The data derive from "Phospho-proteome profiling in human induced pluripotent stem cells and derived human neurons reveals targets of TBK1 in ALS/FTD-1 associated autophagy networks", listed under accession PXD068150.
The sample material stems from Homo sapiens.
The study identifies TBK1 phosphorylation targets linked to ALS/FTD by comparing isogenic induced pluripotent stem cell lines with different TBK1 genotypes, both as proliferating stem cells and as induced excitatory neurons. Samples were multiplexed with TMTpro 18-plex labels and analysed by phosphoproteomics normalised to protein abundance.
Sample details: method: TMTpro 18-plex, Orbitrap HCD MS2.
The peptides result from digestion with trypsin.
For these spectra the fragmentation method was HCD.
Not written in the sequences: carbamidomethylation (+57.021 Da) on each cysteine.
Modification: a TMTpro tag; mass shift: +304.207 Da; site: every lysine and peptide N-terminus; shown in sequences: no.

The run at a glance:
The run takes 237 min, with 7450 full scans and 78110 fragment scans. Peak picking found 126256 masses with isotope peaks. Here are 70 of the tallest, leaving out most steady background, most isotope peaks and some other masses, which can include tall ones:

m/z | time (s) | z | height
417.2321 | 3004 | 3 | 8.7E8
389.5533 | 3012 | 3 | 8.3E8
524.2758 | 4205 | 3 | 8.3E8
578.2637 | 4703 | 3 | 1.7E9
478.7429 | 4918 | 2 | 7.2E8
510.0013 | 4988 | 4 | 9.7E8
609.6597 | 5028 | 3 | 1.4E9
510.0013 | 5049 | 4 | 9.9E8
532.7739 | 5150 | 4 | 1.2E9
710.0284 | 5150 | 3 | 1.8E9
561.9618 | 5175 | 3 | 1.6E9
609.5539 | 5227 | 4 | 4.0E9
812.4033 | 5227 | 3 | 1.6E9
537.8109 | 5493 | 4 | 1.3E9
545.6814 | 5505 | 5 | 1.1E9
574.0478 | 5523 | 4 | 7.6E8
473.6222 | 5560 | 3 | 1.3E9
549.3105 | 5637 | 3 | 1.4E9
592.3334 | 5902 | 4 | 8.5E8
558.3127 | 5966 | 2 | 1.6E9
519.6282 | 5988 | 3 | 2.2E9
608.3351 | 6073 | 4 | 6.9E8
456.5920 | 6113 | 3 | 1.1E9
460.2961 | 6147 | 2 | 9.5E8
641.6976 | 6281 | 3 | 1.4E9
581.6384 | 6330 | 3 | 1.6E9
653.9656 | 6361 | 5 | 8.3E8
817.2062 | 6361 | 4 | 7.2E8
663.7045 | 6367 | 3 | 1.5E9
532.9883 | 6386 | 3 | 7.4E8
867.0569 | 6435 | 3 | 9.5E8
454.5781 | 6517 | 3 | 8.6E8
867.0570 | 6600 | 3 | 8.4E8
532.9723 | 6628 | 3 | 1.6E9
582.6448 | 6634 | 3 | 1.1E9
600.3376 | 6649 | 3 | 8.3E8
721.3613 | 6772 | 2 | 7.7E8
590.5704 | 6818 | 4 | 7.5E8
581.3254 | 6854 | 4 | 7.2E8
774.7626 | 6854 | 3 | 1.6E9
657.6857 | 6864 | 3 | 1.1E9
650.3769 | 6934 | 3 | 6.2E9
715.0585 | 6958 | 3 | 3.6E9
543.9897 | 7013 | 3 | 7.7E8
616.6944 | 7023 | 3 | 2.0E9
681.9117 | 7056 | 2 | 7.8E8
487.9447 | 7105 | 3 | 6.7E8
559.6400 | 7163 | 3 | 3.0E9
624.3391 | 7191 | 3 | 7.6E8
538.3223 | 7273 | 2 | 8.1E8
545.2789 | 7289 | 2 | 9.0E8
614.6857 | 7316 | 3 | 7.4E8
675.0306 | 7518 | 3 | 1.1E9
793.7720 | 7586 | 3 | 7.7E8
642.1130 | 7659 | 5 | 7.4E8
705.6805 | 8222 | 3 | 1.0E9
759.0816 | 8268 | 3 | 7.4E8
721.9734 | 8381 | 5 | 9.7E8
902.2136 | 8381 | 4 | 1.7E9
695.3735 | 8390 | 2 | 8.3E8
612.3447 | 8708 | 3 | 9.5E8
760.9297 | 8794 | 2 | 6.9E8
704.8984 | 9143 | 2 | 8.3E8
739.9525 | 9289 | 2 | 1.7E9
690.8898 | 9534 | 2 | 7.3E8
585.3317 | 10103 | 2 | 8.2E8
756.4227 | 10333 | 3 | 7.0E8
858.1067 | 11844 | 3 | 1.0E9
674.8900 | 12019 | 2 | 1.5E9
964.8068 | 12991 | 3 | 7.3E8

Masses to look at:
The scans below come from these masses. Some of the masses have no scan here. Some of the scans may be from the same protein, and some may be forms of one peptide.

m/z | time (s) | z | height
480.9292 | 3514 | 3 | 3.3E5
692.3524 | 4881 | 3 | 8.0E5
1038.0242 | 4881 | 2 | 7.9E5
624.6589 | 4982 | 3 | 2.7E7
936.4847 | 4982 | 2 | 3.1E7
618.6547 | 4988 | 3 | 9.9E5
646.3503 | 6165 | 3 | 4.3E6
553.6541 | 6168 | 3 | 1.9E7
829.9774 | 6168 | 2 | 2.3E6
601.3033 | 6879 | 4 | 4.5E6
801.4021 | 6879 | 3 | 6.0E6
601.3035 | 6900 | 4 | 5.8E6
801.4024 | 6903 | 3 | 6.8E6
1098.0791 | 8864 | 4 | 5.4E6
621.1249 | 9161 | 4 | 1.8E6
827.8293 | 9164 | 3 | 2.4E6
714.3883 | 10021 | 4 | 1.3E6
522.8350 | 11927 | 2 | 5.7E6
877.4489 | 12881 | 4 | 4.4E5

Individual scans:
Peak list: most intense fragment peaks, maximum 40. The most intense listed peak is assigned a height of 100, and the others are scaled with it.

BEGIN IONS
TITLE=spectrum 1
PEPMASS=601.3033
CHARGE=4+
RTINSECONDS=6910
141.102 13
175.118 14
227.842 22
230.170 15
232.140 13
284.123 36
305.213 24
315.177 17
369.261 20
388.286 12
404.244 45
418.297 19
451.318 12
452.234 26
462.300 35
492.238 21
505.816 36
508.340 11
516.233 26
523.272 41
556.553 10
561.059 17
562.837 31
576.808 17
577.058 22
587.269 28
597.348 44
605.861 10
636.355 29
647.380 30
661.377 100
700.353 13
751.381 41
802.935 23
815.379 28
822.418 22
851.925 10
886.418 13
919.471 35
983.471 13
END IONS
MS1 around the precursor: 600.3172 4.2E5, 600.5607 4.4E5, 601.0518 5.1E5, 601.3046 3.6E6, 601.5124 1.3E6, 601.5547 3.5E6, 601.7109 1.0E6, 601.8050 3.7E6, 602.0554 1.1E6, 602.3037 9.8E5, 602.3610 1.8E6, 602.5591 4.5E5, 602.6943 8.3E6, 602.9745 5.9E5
Rank 1: KWSNS[Phospho]QPADLAHM[Oxidation]GR
P(correct): 98%
Source protein: SH2 domain-containing protein 3A (SH2D3A, Q9BRG2)
Identified fragments: 175.118 -> y1; 232.140 -> y2; 284.123 -> internal PAD; 305.213 -> intact tag; 315.177 -> y3-64; 369.261 -> b1^2+; 452.234 -> y4-64; 462.300 -> b2^2+; 492.238 -> y9^2+; 505.816 -> b3^2+; 516.233 -> y4; 523.272 -> y5-64; 562.837 -> b4^2+; 576.808 -> p-98^4+; 577.058 -> p-98^4+ 13C; 587.269 -> y5; 597.348 -> b5-98^2+; 636.355 -> y6-64; 661.377 -> b6-98^2+; 700.353 -> y6; 751.381 -> y7-64; 802.935 -> b9-98^2+; 815.379 -> y7; 822.418 -> y8-64; 851.925 -> b9^2+; 886.418 -> y8; 919.471 -> y9-64; 983.471 -> y9

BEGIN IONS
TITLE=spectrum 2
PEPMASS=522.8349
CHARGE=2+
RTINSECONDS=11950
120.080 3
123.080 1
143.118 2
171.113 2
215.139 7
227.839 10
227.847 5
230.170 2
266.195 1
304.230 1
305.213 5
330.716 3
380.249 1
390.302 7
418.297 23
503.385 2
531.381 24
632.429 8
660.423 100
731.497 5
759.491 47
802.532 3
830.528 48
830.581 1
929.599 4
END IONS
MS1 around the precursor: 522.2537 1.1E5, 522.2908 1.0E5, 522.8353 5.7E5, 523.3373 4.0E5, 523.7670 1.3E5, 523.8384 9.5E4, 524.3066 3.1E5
Rank 1: LLEVAVP
P(correct): 85%
Source protein: Unconventional myosin-Ib (MYO1B, O43795) (or a close relative)
Identified fragments: 143.118 -> internal VA-28; 171.113 -> internal VA; 215.139 -> y2; 305.213 -> intact tag; 390.302 -> a1; 418.297 -> b1; 503.385 -> a2; 531.381 -> b2; 632.429 -> a3; 660.423 -> b3; 731.497 -> a4; 759.491 -> b4; 802.532 -> a5; 830.528 -> b5; 929.599 -> b6

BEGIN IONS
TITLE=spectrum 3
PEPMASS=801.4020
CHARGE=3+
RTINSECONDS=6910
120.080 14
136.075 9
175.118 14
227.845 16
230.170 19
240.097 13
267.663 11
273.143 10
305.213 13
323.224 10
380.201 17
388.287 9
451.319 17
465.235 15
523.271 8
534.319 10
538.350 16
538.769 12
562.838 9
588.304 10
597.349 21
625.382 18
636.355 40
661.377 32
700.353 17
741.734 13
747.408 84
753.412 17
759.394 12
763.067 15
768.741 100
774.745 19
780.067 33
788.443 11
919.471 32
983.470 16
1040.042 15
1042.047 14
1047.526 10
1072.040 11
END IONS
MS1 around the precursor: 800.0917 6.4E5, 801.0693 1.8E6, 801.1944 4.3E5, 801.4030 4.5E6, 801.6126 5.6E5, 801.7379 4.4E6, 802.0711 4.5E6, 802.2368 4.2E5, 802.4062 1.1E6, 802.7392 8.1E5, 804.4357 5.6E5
Same neutral mass as scan 1, in a different charge state and at about the same time. Recurring here: scan 1's b4^2+, y1, y6 and y9.
Rank 1: KWSNS[Phospho]QPADLAHM[Oxidation]GR
P(correct): 85%
Source protein: SH2 domain-containing protein 3A (SH2D3A, Q9BRG2)
Identified fragments: 175.118 -> y1; 305.213 -> intact tag; 523.271 -> y5-64; 562.838 -> b4^2+; 597.349 -> b5-98^2+; 636.355 -> y6-64; 661.377 -> b6-98^2+; 700.353 -> y6; 768.741 -> p-98^3+; 780.067 -> p-64^3+; 919.471 -> y9-64; 983.470 -> y9; 1047.526 -> y10-64

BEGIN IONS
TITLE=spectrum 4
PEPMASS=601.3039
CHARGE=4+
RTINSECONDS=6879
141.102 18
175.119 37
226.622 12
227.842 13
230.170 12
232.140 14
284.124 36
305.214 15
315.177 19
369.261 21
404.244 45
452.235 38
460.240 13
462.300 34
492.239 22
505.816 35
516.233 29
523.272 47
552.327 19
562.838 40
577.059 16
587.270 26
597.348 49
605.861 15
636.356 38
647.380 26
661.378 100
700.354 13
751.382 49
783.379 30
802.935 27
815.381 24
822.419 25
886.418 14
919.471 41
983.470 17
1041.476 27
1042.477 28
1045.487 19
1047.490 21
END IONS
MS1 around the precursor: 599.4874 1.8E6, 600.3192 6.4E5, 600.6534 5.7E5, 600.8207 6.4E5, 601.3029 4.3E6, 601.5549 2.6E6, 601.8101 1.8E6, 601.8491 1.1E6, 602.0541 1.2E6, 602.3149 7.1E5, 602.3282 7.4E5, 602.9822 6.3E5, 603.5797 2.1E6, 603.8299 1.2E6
The same neutral mass as scan 3, at another charge. Shared peaks include scan 3's b4^2+, y1, y6 and y9.
Rank 1: KWSNS[Phospho]QPADLAHM[Oxidation]GR
P(correct): 98%
Source protein: SH2 domain-containing protein 3A (SH2D3A, Q9BRG2)
Identified fragments: 175.119 -> y1; 232.140 -> y2; 284.124 -> internal PAD; 305.214 -> intact tag; 315.177 -> y3-64; 369.261 -> b1^2+; 452.235 -> y4-64; 460.240 -> y9-64^2+; 462.300 -> b2^2+; 492.239 -> y9^2+; 505.816 -> b3^2+; 516.233 -> y4; 523.272 -> y5-64; 562.838 -> b4^2+; 587.270 -> y5; 597.348 -> b5-98^2+; 636.356 -> y6-64; 661.378 -> b6-98^2+; 700.354 -> y6; 751.382 -> y7-64; 802.935 -> b9-98^2+; 815.381 -> y7; 822.419 -> y8-64; 886.418 -> y8; 919.471 -> y9-64; 983.470 -> y9

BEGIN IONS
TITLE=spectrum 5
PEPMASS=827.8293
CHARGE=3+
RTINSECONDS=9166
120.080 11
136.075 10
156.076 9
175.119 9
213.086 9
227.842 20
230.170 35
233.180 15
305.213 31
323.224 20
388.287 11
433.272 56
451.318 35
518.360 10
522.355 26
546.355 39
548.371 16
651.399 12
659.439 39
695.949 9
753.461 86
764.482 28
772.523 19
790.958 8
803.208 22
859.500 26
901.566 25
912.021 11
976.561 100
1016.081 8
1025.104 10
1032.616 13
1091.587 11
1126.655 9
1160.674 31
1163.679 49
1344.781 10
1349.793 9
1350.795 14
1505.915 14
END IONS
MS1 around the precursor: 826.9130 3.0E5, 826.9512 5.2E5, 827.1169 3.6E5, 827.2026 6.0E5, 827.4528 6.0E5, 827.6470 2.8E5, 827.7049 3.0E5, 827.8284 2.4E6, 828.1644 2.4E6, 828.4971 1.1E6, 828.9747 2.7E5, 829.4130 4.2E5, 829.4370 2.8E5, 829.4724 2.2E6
Rank 1: QLILEGKDPDLEAK
P(correct): 99%
Source protein: Probable ATP-dependent RNA helicase DDX49 (DDX49, Q9Y6V7)
Identified fragments: 213.086 -> internal DP; 305.213 -> intact tag; 433.272 -> b1; 451.318 -> y1; 518.360 -> a2; 522.355 -> y2; 546.355 -> b2; 651.399 -> y3; 659.439 -> b3; 695.949 -> b7^2+; 753.461 -> b8^2+; 764.482 -> y4; 772.523 -> b4; 790.958 -> y9^2+; 859.500 -> b10^2+; 901.566 -> b5; 912.021 -> y11^2+; 976.561 -> y6; 1016.081 -> b13^2+; 1025.104 -> y13^2+; 1091.587 -> y7; 1505.915 -> b8

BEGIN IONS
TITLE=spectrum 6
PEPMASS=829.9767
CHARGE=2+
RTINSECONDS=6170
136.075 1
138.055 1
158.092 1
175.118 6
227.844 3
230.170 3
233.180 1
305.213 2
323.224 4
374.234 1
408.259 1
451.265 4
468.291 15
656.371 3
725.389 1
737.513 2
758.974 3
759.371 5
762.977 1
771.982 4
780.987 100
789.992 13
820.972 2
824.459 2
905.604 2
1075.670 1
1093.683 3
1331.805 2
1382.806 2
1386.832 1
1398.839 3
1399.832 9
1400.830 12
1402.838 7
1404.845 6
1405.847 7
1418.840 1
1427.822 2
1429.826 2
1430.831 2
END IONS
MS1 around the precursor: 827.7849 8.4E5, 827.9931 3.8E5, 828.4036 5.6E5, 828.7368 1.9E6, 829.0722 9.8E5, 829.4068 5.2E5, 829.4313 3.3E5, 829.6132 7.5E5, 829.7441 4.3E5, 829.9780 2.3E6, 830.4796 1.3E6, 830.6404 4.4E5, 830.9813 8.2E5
Rank 1: KVS[Phospho]STPPVR
P(correct): 95%
Source protein: Pecanex-like protein 3 (PCNX3, Q9H6A9)
Identified fragments: 158.092 -> y1-17; 175.118 -> y1; 305.213 -> intact tag; 451.265 -> y4-17; 468.291 -> y4; 656.371 -> y6; 725.389 -> y7-98; 737.513 -> b1; 780.987 -> p-98^2+; 820.972 -> p-18^2+; 824.459 -> y8-98; 905.604 -> b3-98; 1093.683 -> b5-98

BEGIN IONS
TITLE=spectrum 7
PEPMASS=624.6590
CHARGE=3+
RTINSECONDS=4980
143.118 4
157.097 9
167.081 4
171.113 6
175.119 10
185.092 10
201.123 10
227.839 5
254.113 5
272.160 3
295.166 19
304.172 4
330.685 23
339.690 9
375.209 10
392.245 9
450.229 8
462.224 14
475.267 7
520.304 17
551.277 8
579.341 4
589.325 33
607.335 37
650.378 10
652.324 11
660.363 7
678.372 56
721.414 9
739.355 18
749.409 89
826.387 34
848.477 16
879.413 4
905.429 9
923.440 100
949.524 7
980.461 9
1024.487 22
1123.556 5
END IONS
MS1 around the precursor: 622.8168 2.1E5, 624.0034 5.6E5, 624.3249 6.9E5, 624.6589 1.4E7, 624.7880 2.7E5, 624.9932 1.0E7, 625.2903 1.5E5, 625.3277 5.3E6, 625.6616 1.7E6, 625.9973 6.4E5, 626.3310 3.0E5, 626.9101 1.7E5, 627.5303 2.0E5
Rank 1: SQSAAVTPSSTTSSTR
P(correct): 99%
Source protein: Proteasomal ubiquitin receptor ADRM1 (ADRM1, Q16186)
Identified fragments: 143.118 -> internal AV-28; 157.097 -> internal PS-28; 167.081 -> internal PS-18; 171.113 -> internal AV; 175.119 -> y1; 185.092 -> internal PS; 201.123 -> internal VT; 272.160 -> internal AVT; 392.245 -> b1; 450.229 -> y4; 462.224 -> y9^2+; 520.304 -> b2; 551.277 -> y5; 579.341 -> a3; 589.325 -> b3-18; 607.335 -> b3; 650.378 -> a4; 652.324 -> y6; 660.363 -> b4-18; 678.372 -> b4; 721.414 -> a5; 739.355 -> y7; 749.409 -> b5; 826.387 -> y8; 848.477 -> b6; 905.429 -> y9-18; 923.440 -> y9; 949.524 -> b7; 1024.487 -> y10; 1123.556 -> y11

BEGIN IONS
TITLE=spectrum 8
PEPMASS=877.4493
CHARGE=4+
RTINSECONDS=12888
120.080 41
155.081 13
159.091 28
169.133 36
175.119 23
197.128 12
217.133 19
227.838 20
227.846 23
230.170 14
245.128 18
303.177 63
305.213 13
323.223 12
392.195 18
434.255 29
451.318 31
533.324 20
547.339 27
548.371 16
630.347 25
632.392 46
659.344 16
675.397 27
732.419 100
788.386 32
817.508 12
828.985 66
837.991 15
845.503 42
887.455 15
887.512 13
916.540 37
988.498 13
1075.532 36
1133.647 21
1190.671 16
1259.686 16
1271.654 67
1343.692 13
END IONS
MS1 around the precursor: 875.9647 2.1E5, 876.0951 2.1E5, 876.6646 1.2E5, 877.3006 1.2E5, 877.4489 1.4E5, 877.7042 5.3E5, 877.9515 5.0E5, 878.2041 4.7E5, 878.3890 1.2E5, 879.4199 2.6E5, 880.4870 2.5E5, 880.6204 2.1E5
Rank 1: ELQGLATNQPFFWEAQAPVSTVEQLDQR
P(correct): 99%
Source protein: Probable ATP-dependent RNA helicase DDX49 (DDX49, Q9Y6V7)
Identified fragments: 120.080 -> Imm-F; 159.091 -> Imm-W; 169.133 -> internal PV-28; 175.119 -> y1; 197.128 -> internal PV; 217.133 -> internal PF-28; 245.128 -> internal PF; 303.177 -> y2; 305.213 -> intact tag; 392.195 -> internal PFF; 434.255 -> b1; 547.339 -> b2; 659.344 -> y5; 675.397 -> b3; 732.419 -> b4; 788.386 -> y6; 817.508 -> a5; 845.503 -> b5; 887.455 -> y7; 916.540 -> b6; 988.498 -> y8; 1075.532 -> y9; 1259.686 -> b9; 1271.654 -> y11

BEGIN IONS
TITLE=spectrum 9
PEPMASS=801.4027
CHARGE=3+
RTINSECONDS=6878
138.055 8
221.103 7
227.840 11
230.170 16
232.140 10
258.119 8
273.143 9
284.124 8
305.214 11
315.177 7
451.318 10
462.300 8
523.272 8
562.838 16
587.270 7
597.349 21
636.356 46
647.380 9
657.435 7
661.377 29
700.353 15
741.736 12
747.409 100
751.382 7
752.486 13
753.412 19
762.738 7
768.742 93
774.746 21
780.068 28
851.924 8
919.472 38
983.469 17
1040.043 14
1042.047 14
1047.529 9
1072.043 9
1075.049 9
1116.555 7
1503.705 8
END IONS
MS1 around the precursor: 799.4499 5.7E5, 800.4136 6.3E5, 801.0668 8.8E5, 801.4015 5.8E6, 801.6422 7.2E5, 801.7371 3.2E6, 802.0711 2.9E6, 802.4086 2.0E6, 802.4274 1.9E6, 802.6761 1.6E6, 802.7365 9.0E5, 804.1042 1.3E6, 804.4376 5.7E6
Same neutral mass as scan 4, at another charge and at about the same time. Shared peaks include that scan's b2^2+, b4^2+, y2, y5, y6 and y9.
Rank 1: KWSNS[Phospho]QPADLAHM[Oxidation]GR
P(correct): 95%
Source protein: SH2 domain-containing protein 3A (SH2D3A, Q9BRG2)
Identified fragments: 232.140 -> y2; 284.124 -> internal PAD; 305.214 -> intact tag; 315.177 -> y3-64; 462.300 -> b2^2+; 523.272 -> y5-64; 562.838 -> b4^2+; 587.270 -> y5; 597.349 -> b5-98^2+; 636.356 -> y6-64; 661.377 -> b6-98^2+; 700.353 -> y6; 751.382 -> y7-64; 768.742 -> p-98^3+; 780.068 -> p-64^3+; 851.924 -> b9^2+; 919.472 -> y9-64; 983.469 -> y9; 1047.529 -> y10-64

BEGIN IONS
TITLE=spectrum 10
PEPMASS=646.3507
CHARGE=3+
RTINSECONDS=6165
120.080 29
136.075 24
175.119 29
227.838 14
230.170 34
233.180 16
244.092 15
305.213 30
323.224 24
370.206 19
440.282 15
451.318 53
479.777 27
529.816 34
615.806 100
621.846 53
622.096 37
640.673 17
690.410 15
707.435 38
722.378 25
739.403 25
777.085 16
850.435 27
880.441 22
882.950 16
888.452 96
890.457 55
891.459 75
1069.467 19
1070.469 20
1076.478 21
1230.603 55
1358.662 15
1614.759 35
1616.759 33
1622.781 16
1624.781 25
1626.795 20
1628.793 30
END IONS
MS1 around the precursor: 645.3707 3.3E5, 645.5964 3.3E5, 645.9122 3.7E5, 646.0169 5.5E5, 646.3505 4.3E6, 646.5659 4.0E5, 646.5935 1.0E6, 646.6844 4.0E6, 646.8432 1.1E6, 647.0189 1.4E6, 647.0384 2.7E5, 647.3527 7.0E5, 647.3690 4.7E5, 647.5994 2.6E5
Rank 1: YRDQFTDQQK
P(correct): 90%
Source protein: Unconventional myosin-Ib (MYO1B, O43795)
Identified fragments: 120.080 -> Imm-F; 136.075 -> Imm-Y; 305.213 -> intact tag; 370.206 -> b3^2+; 440.282 -> a1; 451.318 -> y1; 615.806 -> b7^2+; 640.673 -> p-17^3+; 690.410 -> y3-17; 707.435 -> y3; 722.378 -> b3-17; 739.403 -> b3; 850.435 -> b4-17; 1230.603 -> b7; 1358.662 -> b8

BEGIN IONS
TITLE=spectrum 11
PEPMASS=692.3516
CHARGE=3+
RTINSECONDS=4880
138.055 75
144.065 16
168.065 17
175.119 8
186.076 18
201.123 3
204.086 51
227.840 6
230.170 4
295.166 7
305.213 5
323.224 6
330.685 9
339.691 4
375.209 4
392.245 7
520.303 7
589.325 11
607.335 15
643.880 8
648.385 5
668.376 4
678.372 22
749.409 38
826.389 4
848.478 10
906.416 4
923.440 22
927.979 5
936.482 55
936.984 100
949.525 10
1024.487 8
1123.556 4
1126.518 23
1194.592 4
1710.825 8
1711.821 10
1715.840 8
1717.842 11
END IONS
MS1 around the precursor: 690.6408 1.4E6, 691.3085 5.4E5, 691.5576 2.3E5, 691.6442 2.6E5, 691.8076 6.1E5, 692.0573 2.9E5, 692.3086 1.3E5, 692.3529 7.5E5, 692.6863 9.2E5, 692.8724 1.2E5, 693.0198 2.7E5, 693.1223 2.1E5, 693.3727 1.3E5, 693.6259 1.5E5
Rank 1: SQSAAVTPSSTTSSTR with O-linked sugar of composition HexNAc1 (+203.079 Da) (unlocalised)
P(correct): 90%
Source protein: Proteasomal ubiquitin receptor ADRM1 (ADRM1, Q16186)
Identified fragments: 138.055 -> oxonium HexNAc fragment; 144.065 -> oxonium HexNAc fragment; 168.065 -> oxonium HexNAc-2H2O; 175.119 -> y1; 186.076 -> oxonium HexNAc-H2O; 201.123 -> internal VT; 204.086 -> oxonium HexNAc; 305.213 -> intact tag; 392.245 -> b1; 520.303 -> b2; 589.325 -> b3-18; 607.335 -> b3; 678.372 -> b4; 749.409 -> b5; 826.389 -> y8; 848.478 -> b6; 906.416 -> y9-17; 923.440 -> y9; 936.482 -> Y0^2+; 936.984 -> Y0^2+ 13C; 949.525 -> b7; 1024.487 -> y10; 1123.556 -> y11; 1194.592 -> y12

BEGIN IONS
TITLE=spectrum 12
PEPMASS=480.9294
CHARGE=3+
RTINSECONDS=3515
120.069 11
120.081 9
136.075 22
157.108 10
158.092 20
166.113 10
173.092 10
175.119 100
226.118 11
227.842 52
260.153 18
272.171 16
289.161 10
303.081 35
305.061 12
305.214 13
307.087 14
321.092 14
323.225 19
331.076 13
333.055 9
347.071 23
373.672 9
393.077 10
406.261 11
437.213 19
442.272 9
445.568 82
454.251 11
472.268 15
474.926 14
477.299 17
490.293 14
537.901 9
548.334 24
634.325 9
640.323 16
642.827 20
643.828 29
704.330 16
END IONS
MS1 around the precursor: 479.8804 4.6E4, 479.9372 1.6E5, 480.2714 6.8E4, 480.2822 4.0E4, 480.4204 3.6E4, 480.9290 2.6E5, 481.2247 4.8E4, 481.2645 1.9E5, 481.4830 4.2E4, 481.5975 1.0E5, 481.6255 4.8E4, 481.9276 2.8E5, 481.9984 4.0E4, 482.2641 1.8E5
Rank 1: TAATASDSTRR
P(correct): 99%
Source protein: NEDD8-conjugating enzyme UBE2F (UBE2F, Q969M7)
Identified fragments: 157.108 -> y1-18; 158.092 -> y1-17; 166.113 -> y2^2+; 175.119 -> y1; 260.153 -> y4^2+; 305.214 -> intact tag; 406.261 -> b1; 474.926 -> p-18^3+; 477.299 -> b2; 548.334 -> b3; 634.325 -> y5; 704.330 -> y6-17

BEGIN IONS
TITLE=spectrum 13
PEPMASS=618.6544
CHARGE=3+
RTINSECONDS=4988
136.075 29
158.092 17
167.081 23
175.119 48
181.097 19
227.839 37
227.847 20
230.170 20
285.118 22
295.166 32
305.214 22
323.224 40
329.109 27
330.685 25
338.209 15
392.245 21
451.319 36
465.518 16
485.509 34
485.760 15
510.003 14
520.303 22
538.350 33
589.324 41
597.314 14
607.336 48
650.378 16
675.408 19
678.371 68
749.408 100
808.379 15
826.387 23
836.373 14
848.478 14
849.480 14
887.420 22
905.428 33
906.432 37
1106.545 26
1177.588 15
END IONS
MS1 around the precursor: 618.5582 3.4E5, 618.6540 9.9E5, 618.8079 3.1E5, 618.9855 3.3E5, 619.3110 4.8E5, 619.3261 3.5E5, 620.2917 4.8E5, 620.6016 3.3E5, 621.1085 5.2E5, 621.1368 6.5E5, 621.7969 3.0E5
Rank 1: SQSAAVTPS[Dehydrated]STTSSTR
P(correct): 15%
Next best: SQSAAVTPSS[Dehydrated]TTSSTR (confidence 15%); SQSAAVTPSSTTS[Dehydrated]STR (confidence 15%); SQSAAVTPSSTTSS[Dehydrated]TR (confidence 15%)
Source protein: Proteasomal ubiquitin receptor ADRM1 (ADRM1, Q16186), if the peptide is right
Identified fragments (best match): 158.092 -> y1-17; 167.081 -> internal PS[Dehydrated]; 175.119 -> y1; 305.214 -> intact tag; 392.245 -> b1; 520.303 -> b2; 589.324 -> b3-18; 607.336 -> b3; 650.378 -> a4; 678.371 -> b4; 749.408 -> b5; 808.379 -> y8; 848.478 -> b6; 849.480 -> b6 13C; 887.420 -> y9-18; 905.428 -> y9; 906.432 -> y9 13C

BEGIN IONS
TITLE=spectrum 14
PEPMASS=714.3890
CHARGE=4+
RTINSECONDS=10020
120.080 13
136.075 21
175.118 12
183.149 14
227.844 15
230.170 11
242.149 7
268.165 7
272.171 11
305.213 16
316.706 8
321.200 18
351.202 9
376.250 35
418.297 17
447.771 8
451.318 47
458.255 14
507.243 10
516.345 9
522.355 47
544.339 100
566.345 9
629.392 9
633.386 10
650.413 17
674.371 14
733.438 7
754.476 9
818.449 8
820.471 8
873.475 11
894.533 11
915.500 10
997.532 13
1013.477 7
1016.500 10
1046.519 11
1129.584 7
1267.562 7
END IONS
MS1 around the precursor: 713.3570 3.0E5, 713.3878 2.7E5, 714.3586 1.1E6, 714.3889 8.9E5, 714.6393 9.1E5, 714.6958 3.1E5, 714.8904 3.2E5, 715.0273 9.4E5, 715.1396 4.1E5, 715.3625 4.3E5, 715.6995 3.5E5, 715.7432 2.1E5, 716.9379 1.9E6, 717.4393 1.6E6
Rank 1: APAPLGT[Phospho]VADSLRASDGQLQAK
P(correct): 45%
Next best: APAPLGTVADS[Phospho]LRASDGQLQAK (confidence 20%); APAPLGTVADSLRAS[Phospho]DGQLQAK (confidence 20%)
Source protein: SH2 domain-containing protein 3A (SH2D3A, Q9BRG2)
Identified fragments (best match): 242.149 -> internal QL; 268.165 -> internal PLG; 305.213 -> intact tag; 376.250 -> b1; 451.318 -> y1; 516.345 -> a3; 522.355 -> y2; 544.339 -> b3; 633.386 -> y3-17; 650.413 -> y3; 754.476 -> b5; 873.475 -> y14-18^2+; 894.533 -> b7-98; 997.532 -> b18-98^2+; 1046.519 -> b18^2+

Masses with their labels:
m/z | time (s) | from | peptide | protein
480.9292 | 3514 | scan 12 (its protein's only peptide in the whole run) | TAATASDSTRR | UBE2F (rests on one peptide)
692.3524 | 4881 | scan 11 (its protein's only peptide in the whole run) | SQSAAVTPSSTTSSTR with O-linked sugar of composition HexNAc1 (+203.079 Da) (unlocalised) | ADRM1 (rests on one peptide)
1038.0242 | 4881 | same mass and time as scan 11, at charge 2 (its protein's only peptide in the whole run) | SQSAAVTPSSTTSSTR, carrying O-linked sugar of composition HexNAc1 (+203.079 Da) at an undetermined site | ADRM1 (rests on one peptide)
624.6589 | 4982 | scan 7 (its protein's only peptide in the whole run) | SQSAAVTPSSTTSSTR | ADRM1 (rests on one peptide)
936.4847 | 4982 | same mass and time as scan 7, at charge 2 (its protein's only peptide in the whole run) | SQSAAVTPSSTTSSTR | ADRM1 (rests on one peptide)
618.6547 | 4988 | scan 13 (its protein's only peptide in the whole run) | SQSAAVTPS[Dehydrated]STTSSTR (only a guess) | ADRM1, if the peptide is right (rests on one peptide)
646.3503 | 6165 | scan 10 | YRDQFTDQQK | MYO1B
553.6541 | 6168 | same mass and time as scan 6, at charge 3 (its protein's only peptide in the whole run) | KVS[Phospho]STPPVR | PCNX3 (rests on one peptide)
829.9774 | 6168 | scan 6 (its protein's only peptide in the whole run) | KVS[Phospho]STPPVR | PCNX3 (rests on one peptide)
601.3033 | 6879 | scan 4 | KWSNS[Phospho]QPADLAHM[Oxidation]GR | SH2D3A
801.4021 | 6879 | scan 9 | KWSNS[Phospho]QPADLAHM[Oxidation]GR | SH2D3A
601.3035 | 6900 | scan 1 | KWSNS[Phospho]QPADLAHM[Oxidation]GR | SH2D3A
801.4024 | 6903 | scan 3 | KWSNS[Phospho]QPADLAHM[Oxidation]GR | SH2D3A
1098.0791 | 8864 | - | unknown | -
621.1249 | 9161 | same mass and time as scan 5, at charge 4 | QLILEGKDPDLEAK | DDX49
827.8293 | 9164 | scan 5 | QLILEGKDPDLEAK | DDX49
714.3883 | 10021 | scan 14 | APAPLGT[Phospho]VADSLRASDGQLQAK (site uncertain) | SH2D3A
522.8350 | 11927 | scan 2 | LLEVAVP | MYO1B (or a close relative)
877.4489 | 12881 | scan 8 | ELQGLATNQPFFWEAQAPVSTVEQLDQR | DDX49

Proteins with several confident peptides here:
- Scans 1, 3, 4, 9 and 14: 2 peptides of SH2 domain-containing protein 3A (SH2D3A, Q9BRG2). These scans cover residues 143-157 and 187-208 of its 576 residues.
- Scans 2 and 10: 2 peptides of Unconventional myosin-Ib (MYO1B, O43795). These scans cover residues 926-935 and 1130-1136 of its 1136 residues. 1 of the peptides could also come from a close relative.
- Scans 5 and 8: 2 peptides of Probable ATP-dependent RNA helicase DDX49 (DDX49, Q9Y6V7). These scans cover residues 195-222 and 415-428 of its 483 residues.